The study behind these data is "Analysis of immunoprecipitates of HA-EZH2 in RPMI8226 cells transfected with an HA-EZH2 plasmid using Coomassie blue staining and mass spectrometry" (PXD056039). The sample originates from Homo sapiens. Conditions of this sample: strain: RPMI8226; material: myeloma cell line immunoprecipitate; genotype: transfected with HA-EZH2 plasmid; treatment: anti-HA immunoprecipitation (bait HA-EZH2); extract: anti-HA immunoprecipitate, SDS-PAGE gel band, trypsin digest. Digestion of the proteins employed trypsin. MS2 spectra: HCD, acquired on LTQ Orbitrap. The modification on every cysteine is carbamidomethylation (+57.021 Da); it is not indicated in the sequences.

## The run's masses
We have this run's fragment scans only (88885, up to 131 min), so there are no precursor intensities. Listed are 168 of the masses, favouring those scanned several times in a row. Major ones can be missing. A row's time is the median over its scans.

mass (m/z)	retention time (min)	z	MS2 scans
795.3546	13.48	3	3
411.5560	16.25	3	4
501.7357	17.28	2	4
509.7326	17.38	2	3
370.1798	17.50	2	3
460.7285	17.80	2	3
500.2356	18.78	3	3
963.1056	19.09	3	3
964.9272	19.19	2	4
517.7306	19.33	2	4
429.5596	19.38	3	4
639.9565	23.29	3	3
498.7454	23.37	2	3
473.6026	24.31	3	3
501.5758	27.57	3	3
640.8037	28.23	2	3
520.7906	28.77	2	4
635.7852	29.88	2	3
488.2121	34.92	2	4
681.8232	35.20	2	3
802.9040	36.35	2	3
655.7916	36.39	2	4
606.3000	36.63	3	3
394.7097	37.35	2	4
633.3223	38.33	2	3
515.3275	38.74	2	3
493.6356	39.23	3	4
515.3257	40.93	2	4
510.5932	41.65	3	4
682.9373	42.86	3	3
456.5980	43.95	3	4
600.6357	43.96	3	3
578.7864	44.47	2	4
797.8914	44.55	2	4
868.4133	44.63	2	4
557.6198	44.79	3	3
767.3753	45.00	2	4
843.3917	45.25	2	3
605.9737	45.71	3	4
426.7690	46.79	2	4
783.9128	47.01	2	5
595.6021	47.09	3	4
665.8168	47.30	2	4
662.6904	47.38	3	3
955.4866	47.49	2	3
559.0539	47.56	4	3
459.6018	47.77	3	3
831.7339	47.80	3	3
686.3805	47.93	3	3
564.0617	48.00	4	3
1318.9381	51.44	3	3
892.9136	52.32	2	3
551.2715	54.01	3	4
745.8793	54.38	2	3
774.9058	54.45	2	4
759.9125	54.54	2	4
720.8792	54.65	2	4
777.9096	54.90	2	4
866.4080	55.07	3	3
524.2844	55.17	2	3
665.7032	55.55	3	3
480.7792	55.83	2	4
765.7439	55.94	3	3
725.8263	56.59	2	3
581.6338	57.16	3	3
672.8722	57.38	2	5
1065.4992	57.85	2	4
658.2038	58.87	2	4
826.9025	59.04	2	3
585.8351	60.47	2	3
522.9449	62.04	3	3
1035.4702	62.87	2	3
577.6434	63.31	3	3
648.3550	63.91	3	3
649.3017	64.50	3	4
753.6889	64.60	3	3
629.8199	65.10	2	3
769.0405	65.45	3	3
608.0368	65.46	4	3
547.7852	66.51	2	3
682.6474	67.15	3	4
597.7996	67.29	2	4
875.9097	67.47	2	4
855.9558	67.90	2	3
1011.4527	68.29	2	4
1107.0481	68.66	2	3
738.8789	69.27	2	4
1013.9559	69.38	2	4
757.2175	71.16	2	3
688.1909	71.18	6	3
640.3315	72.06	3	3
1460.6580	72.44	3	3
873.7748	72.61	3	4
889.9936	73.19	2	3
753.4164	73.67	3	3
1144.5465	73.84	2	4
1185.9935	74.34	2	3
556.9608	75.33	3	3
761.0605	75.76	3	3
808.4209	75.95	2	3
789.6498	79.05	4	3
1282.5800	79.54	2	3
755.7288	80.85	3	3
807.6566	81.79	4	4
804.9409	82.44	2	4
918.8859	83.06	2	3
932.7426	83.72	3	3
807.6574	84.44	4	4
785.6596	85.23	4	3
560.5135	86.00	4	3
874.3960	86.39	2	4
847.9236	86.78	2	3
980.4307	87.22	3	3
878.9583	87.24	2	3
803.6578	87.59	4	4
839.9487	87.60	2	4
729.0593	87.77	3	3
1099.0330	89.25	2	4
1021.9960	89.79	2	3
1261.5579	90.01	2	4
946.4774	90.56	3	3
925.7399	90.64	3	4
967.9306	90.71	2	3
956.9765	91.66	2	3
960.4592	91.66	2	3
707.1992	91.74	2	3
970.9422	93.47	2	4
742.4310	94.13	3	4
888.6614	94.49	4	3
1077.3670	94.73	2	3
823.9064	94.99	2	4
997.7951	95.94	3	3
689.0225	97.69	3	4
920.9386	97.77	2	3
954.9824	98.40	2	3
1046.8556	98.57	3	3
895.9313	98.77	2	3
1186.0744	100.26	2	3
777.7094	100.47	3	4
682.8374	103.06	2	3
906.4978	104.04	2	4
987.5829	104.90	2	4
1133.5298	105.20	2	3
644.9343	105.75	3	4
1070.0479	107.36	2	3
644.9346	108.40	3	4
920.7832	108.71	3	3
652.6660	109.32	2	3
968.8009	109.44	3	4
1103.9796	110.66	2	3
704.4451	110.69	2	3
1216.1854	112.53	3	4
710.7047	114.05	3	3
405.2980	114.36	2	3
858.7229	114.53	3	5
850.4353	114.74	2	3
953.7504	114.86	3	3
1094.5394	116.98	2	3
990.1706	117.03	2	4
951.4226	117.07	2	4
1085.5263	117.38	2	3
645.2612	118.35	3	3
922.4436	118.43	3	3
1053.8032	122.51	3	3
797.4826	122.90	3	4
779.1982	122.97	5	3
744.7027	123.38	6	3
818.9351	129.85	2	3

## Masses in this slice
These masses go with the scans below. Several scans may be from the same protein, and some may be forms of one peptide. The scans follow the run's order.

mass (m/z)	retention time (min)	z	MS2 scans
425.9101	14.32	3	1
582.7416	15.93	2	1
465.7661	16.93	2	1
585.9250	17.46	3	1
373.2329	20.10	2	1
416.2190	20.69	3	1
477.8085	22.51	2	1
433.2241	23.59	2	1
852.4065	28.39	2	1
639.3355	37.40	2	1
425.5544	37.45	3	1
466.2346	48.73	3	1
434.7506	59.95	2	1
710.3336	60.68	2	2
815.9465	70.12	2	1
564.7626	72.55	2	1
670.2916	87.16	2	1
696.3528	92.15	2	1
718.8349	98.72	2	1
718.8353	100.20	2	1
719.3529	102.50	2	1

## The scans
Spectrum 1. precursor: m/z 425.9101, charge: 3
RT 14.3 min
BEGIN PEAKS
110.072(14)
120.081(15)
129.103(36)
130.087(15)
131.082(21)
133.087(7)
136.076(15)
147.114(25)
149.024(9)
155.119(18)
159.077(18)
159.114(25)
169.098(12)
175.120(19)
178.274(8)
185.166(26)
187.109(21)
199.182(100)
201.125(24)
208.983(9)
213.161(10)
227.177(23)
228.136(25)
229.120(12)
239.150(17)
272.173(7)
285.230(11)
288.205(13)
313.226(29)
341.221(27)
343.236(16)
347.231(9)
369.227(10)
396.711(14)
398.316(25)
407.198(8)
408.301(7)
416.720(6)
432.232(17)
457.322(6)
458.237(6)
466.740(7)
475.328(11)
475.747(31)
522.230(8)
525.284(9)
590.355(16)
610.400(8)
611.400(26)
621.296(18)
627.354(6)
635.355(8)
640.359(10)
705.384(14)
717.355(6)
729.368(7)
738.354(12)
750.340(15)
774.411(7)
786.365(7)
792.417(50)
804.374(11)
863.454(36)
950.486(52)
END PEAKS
Plausible peptides:
- LIVSASDDKTVK | confident, 99%
Peak annotations: a2 (199.182), y9 (950.486), y7 (792.417), y8 (863.454), y1-H2O (129.103), y9(2+) (475.747), y1 (147.114), b2 (227.177), y8(2+) (432.232), y5 (590.355), y1-NH3 (130.087), y7(2+) (396.711), y6 (705.384), y4 (475.328), y3 (347.231), y10(2+) (525.284), y7-H2O (774.411), y9-H2O(2+) (466.740)

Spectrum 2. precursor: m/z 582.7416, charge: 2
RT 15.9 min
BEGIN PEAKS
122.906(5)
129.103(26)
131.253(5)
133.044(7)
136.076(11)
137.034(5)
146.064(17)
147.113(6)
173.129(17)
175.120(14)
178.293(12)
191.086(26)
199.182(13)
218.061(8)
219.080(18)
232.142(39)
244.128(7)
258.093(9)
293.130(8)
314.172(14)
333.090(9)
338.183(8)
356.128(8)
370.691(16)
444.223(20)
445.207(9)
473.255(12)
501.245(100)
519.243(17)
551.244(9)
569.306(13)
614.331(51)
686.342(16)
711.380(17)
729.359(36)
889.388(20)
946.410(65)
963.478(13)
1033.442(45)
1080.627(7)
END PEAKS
Plausible peptides:
- MSGCDLGPDGR | confident, 99%
Peak annotations: y5 (501.245), y9 (946.410), y6 (614.331), y10 (1033.442), y2 (232.142), y7 (729.359), a2 (191.086), y8 (889.388), y4 (444.223), b2 (219.080), y1 (175.120), b3-H2O (258.093), internal-GCD (333.090), internal-GC (218.061), imm. C(cam) (133.044)

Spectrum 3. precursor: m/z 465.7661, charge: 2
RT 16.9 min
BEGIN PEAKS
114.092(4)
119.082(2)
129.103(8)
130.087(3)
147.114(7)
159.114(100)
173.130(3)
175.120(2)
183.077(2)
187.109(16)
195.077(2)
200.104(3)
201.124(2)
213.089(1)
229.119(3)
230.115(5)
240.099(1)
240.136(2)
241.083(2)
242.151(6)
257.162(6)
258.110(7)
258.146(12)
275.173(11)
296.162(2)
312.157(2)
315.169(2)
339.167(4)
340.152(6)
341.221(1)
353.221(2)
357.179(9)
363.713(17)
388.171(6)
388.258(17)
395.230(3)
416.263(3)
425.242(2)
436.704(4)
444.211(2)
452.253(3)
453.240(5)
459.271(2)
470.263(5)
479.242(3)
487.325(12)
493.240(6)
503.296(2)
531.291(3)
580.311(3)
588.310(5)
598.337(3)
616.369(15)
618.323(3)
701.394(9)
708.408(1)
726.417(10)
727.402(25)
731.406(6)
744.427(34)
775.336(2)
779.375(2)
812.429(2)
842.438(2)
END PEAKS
Plausible peptides:
- SVQEVLQK | confident, 99%
Peak annotations: a2 (159.114), y6 (744.427), y6-NH3 (727.402), y6-H2O(2+) (363.713), y3 (388.258), b2 (187.109), y5 (616.369), y4 (487.325), y2-NH3 (258.146), y2 (275.173), y6-H2O (726.417), internal-VQE (357.179), y1-H2O (129.103), y1 (147.114), internal-QE (258.110), internal-LQ (242.151), y2-H2O (257.162), internal-QE-CO (230.115), internal-QEVL (470.263), internal-VQE-H2O (339.167), y1-NH3 (130.087), internal-EV (229.119), b3 (315.169), internal-EV-CO (201.124), b4 (444.211), internal-VLQ (341.221), internal-QE-H2O (240.099)

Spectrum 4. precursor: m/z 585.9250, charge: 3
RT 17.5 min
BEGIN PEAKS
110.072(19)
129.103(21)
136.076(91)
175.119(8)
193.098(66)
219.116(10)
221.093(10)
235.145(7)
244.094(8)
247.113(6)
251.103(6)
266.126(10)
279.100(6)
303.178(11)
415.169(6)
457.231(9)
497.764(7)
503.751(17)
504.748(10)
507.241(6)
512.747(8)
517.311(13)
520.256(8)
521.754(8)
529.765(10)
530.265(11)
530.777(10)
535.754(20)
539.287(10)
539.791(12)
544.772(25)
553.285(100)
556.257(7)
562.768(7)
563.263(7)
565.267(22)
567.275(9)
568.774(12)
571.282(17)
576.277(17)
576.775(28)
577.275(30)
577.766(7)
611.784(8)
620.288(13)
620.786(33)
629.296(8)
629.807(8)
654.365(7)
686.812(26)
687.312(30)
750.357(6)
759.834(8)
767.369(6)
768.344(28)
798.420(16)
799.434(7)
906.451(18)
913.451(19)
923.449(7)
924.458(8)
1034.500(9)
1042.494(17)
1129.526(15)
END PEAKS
Plausible peptides:
- GYYN[Deamidated]QSEDGSHTLQR | fairly confident, 90%
Peak annotations: imm. Y (136.076), a2 (193.098), y11-NH3(2+) (620.786), y12(2+)+i (687.312), y13(2+) (768.344), y12(2+) (686.812), y10(2+) (565.267), imm. H (110.072), y8 (913.451), y9 (1042.494), y7 (798.420), y10 (1129.526), y11-H2O(2+) (620.288), y4 (517.311), y2 (303.178), b2 (221.093), y8(2+) (457.231), y11(2+) (629.296), y1 (175.119), y9-H2O(2+) (512.747), y9(2+) (521.754), internal-N[Deamidated]Q (244.094), y13-NH3(2+) (759.834), y5 (654.365), y10-H2O(2+) (556.257), internal-YN[Deamidated]-CO (251.103), internal-YN[Deamidated] (279.100)

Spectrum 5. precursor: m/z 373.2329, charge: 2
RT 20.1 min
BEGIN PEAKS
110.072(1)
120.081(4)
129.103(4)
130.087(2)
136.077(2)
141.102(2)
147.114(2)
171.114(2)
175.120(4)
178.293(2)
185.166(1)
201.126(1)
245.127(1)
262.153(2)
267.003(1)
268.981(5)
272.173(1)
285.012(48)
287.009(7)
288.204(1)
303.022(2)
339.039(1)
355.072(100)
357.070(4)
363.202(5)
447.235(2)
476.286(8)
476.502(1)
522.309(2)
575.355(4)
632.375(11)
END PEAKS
Plausible peptides:
- LGVLTSR | fairly confident, 95%
Peak annotations: y6 (632.375), y4 (476.286), y3 (363.202), y5 (575.355), y1 (175.120), b2 (171.114), y2 (262.153), y2-NH3 (245.127)

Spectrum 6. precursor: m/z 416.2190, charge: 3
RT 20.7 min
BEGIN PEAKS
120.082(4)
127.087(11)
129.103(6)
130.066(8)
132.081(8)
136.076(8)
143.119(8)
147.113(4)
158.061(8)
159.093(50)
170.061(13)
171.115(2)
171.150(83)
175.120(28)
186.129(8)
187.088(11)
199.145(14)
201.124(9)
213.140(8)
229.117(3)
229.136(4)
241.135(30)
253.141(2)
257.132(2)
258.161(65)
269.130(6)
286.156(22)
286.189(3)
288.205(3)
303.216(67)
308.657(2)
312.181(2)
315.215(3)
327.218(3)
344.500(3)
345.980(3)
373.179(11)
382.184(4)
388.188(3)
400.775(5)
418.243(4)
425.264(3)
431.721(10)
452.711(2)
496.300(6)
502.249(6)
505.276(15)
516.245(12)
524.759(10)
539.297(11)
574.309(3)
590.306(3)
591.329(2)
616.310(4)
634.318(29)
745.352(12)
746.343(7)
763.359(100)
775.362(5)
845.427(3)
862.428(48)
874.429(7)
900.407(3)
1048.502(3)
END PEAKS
Plausible peptides:
- VVWVEESDKR | confident, 99%
Peak annotations: y6 (763.359), a2 (171.150), y2 (303.216), internal-VW-CO (258.161), imm. W (159.093), y7 (862.428), y5 (634.318), y1 (175.120), internal-VW (286.156), y4 (505.276), b2 (199.145), y8-NH3(2+) (516.245), y6-H2O (745.352), y6-H2O(2+) (373.179), y7(2+) (431.721), y8(2+) (524.759), y6(2+) (382.184), y3 (418.243), y5-H2O (616.310), y2-NH3 (286.189), y8 (1048.502), y5-H2O(2+) (308.657), y4(2+) (253.141)

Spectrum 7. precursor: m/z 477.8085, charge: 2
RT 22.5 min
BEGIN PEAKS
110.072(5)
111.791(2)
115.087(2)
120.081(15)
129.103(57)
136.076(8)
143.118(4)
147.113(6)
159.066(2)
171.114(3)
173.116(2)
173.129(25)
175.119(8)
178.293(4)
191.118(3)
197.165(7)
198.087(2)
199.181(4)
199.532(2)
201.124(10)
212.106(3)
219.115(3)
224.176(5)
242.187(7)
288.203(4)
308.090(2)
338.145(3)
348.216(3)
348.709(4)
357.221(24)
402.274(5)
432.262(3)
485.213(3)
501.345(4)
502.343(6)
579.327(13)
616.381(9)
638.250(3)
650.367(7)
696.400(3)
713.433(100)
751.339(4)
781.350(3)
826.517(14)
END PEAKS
Plausible peptides:
- KLPNTLLR | confident, 99%
Peak annotations: y6 (713.433), y6(2+) (357.221), y7 (826.517), y5 (616.381), y1 (175.119), b2 (242.187), y4 (502.343), b2-H2O (224.176), y6-NH3(2+) (348.709), y2 (288.203), y6-H2O(2+) (348.216), y6-NH3 (696.400), internal-PN (212.106)

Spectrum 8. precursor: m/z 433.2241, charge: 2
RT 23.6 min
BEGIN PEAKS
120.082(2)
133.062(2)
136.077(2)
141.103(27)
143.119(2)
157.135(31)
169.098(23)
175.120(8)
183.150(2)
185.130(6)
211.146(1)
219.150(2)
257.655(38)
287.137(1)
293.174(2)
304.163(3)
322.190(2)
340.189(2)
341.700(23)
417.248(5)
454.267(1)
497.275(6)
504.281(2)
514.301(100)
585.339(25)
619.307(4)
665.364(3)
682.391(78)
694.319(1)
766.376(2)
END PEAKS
Plausible peptides:
- VFDVTER | fairly confident, 90%
Peak annotations: y1 (175.120), y5 (619.307), y2 (304.163), imm. F (120.082), y6 (766.376), a2 (219.150), y4 (504.281), y2-NH3 (287.137)
Likely also present: ALPAPIER/2 at m/z 433.76, with b2 (185.130), y3 (417.248), y4 (514.301), y5 (585.339), y6 (682.391)

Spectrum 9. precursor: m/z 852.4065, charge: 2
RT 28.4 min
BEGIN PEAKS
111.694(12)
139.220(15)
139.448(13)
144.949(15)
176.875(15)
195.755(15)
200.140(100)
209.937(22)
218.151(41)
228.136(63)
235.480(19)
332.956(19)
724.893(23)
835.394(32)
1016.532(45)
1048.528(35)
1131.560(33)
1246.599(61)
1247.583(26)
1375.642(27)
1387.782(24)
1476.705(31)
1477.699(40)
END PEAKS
Plausible peptides:
- NLTEDN[Deamidated]SQNQDLIAK | leaning, 75%
- NLTEDNSQN[Deamidated]QDLIAK | doubtful, 5%
- something unlisted | doubtful, 20%
Localization is not certain.
Peak annotations, assuming the first: a2 (200.140), b2 (228.136), y11 (1246.599), y2 (218.151), y13+i (1477.699), y10 (1131.560), y13 (1476.705), y12 (1375.642)

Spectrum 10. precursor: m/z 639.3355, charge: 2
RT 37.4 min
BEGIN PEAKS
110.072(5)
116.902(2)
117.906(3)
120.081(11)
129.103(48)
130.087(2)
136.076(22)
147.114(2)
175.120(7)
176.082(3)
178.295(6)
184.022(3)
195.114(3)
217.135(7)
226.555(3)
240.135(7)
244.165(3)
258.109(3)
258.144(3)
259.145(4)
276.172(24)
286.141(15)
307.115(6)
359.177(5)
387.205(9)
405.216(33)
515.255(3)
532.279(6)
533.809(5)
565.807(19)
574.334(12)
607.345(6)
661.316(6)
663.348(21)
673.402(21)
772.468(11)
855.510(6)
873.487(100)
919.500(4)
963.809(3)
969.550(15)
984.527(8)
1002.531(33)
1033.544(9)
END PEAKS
Plausible peptides:
- FPNM[Oxidation]VVAQVTR | confident, 99%
Peak annotations: y2 (276.172), y6 (673.402), y10(2+) (565.807), y9-CH4SO (969.550), y5 (574.334), imm. F (120.081), y7 (772.468), y9 (1033.544), y1 (175.120), a2 (217.135), y8-CH4SO (855.510), parent-CH4SO(2+) (607.345), b3 (359.177), y10-CH4SO(2+) (533.809), y8 (919.500), y2-NH3 (259.145)

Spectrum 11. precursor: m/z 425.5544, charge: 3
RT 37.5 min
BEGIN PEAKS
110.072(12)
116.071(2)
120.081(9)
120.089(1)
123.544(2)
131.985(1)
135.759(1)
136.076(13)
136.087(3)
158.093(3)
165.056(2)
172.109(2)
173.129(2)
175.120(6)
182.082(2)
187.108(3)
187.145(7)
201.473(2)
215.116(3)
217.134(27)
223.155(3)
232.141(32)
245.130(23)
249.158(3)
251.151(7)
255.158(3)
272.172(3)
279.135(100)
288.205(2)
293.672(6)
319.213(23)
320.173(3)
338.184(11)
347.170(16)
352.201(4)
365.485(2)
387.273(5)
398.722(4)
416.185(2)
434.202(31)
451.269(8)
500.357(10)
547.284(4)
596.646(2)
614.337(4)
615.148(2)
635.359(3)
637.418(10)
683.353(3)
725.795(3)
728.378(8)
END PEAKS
Plausible peptides:
- SLHLYNISDGR | confident, 99%
Peak annotations: y2 (232.141), y4 (434.202), b4-H2O(2+) (217.134), y3 (347.170), imm. Y (136.076), imm. H (110.072), b3 (338.184), b4 (451.269), b6 (728.378), internal-LH (251.151), y1 (175.120), b5 (614.337), y5 (547.284), internal-LH-CO (223.155), b3-H2O (320.173), y2-NH3 (215.116), y1-NH3 (158.093), a2 (173.129)

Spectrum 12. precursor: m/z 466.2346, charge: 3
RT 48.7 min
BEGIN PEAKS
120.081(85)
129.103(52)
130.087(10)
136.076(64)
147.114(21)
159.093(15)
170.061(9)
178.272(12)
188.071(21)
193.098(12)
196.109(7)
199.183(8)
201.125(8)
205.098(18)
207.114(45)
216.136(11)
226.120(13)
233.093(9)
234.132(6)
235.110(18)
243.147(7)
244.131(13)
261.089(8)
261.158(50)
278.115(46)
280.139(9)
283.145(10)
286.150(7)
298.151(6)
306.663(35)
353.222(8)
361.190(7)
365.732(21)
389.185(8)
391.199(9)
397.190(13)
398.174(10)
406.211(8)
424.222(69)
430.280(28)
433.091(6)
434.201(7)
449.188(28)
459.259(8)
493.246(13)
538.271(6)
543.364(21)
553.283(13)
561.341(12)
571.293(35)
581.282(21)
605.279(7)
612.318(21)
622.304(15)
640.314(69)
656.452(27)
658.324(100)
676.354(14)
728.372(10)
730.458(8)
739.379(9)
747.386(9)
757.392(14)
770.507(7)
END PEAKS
Plausible peptides:
- SKGYGFVSFYNK | confident, 99%
Peak annotations: y5 (658.324), imm. F (120.081), y3 (424.222), b6 (640.314), imm. Y (136.076), y1-H2O (129.103), y2 (261.158), internal-YN (278.115), internal-SF-CO (207.114), y4 (571.293), a6 (612.318), y1 (147.114), internal-GF (205.098), internal-SF (235.110), b6-H2O (622.304), y6 (757.392), b5 (493.246), y2-NH3 (244.131), y4-H2O (553.283), b2 (216.136), y1-NH3 (130.087), internal-SFY (398.174), b7 (739.379), internal-GFVS (391.199), y3-H2O (406.211), b7-H2O(2+) (361.190), y2-H2O (243.147), y4(2+) (286.150)

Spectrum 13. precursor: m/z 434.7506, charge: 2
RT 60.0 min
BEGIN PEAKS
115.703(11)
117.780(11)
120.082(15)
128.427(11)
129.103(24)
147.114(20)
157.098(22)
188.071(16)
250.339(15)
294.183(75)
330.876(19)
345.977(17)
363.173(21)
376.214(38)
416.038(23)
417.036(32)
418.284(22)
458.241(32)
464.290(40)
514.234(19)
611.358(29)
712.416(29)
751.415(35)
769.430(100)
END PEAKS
Plausible peptides:
- VGTFGIFK | confident, 99%
Peak annotations: y7 (769.430), y2 (294.183), y4 (464.290), y7-H2O(2+) (376.214), y7-H2O (751.415), y5 (611.358), y6 (712.416), a2 (129.103), b2 (157.098), y1 (147.114), imm. F (120.082)

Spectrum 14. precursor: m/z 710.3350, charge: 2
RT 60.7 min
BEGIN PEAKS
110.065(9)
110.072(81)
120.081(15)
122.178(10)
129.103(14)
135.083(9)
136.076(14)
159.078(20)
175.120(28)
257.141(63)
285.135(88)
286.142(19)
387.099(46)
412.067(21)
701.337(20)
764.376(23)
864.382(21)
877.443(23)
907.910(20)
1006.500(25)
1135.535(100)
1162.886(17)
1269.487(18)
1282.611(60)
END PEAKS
Plausible peptides:
- HFEELETIMDR | confident, 99%
Peak annotations: y9 (1135.535), b2 (285.135), imm. H (110.072), a2 (257.141), y10 (1282.611), y1 (175.120), y8 (1006.500), y6 (764.376), y7 (877.443), parent-H2O(2+) (701.337), imm. F (120.081)

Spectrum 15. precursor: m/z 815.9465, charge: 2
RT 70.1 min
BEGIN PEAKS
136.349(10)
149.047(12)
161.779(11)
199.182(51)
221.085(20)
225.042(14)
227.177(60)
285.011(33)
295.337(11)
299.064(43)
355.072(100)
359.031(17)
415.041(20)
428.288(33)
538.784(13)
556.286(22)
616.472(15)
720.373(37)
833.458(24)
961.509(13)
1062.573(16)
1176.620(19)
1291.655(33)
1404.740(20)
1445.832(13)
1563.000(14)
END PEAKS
Plausible peptides:
- LLLDNTQIM[Oxidation]NALQK | confident, 99%
Peak annotations: b2 (227.177), a2 (199.182), y6 (720.373), y11 (1291.655), y7 (833.458), y12 (1404.740), y10 (1176.620), y9 (1062.573), y8 (961.509)

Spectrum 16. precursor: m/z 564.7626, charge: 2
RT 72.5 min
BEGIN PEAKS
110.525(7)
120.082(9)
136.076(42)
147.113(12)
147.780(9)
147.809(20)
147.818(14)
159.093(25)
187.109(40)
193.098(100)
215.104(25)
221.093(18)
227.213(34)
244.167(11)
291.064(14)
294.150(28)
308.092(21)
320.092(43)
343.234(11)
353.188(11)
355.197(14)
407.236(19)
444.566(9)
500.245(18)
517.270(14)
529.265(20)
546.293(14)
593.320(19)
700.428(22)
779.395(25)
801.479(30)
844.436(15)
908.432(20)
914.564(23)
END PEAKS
Plausible peptides:
- GYEWWLM[Oxidation]K | confident, 99%
Peak annotations: a2 (193.098), imm. Y (136.076), y2 (294.150), imm. W (159.093), y5 (779.395), y6 (908.432), y4 (593.320), y3 (407.236), b2 (221.093), y6-CH4SO (844.436), y1 (147.113), y3-CH4SO (343.234)

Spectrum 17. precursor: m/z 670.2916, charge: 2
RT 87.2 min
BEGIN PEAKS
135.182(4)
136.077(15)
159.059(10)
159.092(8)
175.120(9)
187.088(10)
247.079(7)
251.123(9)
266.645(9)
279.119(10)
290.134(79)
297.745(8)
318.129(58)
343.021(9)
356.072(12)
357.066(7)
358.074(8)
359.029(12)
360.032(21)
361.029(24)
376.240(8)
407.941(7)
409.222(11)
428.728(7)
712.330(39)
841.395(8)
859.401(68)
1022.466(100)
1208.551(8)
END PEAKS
Plausible peptides:
- MWYFTSDFSR | confident, 99%
Peak annotations: y8 (1022.466), a2 (290.134), y7 (859.401), b2 (318.129), y6 (712.330), imm. Y (136.077), y3 (409.222), y1 (175.120), y9 (1208.551), y7-H2O (841.395), imm. W (159.092)

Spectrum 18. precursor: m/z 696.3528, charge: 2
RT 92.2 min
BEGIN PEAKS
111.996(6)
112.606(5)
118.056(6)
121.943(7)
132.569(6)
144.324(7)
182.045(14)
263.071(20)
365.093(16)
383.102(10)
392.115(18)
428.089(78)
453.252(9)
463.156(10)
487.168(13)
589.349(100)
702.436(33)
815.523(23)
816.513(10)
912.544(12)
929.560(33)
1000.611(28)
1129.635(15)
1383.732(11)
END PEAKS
Plausible peptides:
- DM[Oxidation]EANLLPGFLR | confident, 99%
Peak annotations: y5 (589.349), y6 (702.436), y8 (929.560), y9 (1000.611), y7 (815.523), b2 (263.071), b3 (392.115), y10 (1129.635), y8-NH3 (912.544), b4 (463.156)

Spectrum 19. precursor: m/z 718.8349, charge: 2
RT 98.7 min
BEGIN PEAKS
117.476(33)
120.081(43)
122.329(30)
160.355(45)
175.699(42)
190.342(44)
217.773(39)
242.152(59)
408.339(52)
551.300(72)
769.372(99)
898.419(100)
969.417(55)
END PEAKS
Plausible peptides:
- [Gln->pyro-Glu]-QWLQEAM[Oxidation]SAAFR | fairly confident, 90%
Peak annotations: y8 (898.419), y7 (769.372), y5 (551.300), internal-LQ (242.152), imm. F (120.081)

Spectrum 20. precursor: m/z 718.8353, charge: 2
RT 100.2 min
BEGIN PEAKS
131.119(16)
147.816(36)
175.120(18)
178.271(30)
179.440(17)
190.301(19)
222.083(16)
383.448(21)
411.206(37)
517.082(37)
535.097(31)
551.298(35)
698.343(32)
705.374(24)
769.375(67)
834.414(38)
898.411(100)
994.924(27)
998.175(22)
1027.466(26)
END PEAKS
Same precursor as scan 19. Shared peaks include that scan's y5, y7 and y8.
Plausible peptides:
- [Gln->pyro-Glu]-QWLQEAM[Oxidation]SAAFR | confident, 99%
Peak annotations: y8 (898.411), y7 (769.375), y8-CH4SO (834.414), b3 (411.206), y5 (551.298), y6 (698.343), y7-CH4SO (705.374), y1 (175.120)

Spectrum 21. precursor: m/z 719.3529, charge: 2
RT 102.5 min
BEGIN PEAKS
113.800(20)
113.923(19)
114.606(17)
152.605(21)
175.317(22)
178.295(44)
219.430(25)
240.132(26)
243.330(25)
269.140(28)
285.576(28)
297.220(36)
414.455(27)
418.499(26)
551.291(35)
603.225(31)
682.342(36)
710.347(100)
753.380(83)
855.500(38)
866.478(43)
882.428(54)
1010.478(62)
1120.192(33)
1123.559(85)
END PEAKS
Plausible peptides:
- QWLQEAMSAAFR | confident, 99%
Peak annotations: parent-H2O(2+) (710.347), y10 (1123.559), y7 (753.380), y9 (1010.478), y8 (882.428), y6 (682.342), y5 (551.291)

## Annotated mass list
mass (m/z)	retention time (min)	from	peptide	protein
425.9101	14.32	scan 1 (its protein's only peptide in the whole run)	LIVSASDDKTVK	POC1A (rests on one peptide)
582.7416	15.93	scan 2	MSGCDLGPDGR	HLA-C
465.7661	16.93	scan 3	SVQEVLQK	ORC4
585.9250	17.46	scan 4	GYYN[Deamidated]QSEDGSHTLQR	HLA-C
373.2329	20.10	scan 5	LGVLTSR	DCAF13
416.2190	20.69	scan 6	VVWVEESDKR	DDX3X
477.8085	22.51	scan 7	KLPNTLLR	ANKRD40 (or a close relative)
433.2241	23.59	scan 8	VFDVTER	SIRT7
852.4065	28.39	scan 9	NLTEDN[Deamidated]SQNQDLIAK (site uncertain)	ATXN10
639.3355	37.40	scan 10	FPNM[Oxidation]VVAQVTR	GTF2H4
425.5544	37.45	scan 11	SLHLYNISDGR	RGP1
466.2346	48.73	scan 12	SKGYGFVSFYNK	TIAL1
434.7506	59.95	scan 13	VGTFGIFK	RGP1
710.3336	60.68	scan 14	HFEELETIMDR	SMARCC1 (or a close relative)
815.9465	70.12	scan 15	LLLDNTQIM[Oxidation]NALQK	ORC4
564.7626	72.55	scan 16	GYEWWLM[Oxidation]K	GALC
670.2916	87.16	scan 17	MWYFTSDFSR	TMLHE
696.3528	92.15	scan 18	DM[Oxidation]EANLLPGFLR	ORC5
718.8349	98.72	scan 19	[Gln->pyro-Glu]-QWLQEAM[Oxidation]SAAFR	HSPBP1
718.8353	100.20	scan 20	[Gln->pyro-Glu]-QWLQEAM[Oxidation]SAAFR	HSPBP1
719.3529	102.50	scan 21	QWLQEAMSAAFR	HSPBP1

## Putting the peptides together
- Scans 2 and 4: 2 peptides of HLA class I histocompatibility antigen, C alpha chain (HLA-C, P10321). These scans cover residues 107-132 of its 366 residues.
- Scans 3 and 15: 2 peptides of Origin recognition complex subunit 4 (ORC4, O43929). These scans cover residues 261-268 and 404-417 of its 436 residues.
- Scans 11 and 13: 2 peptides of RAB6A-GEF complex partner protein 2 (RGP1, Q92546). These scans cover residues 210-220 and 223-230 of its 391 residues.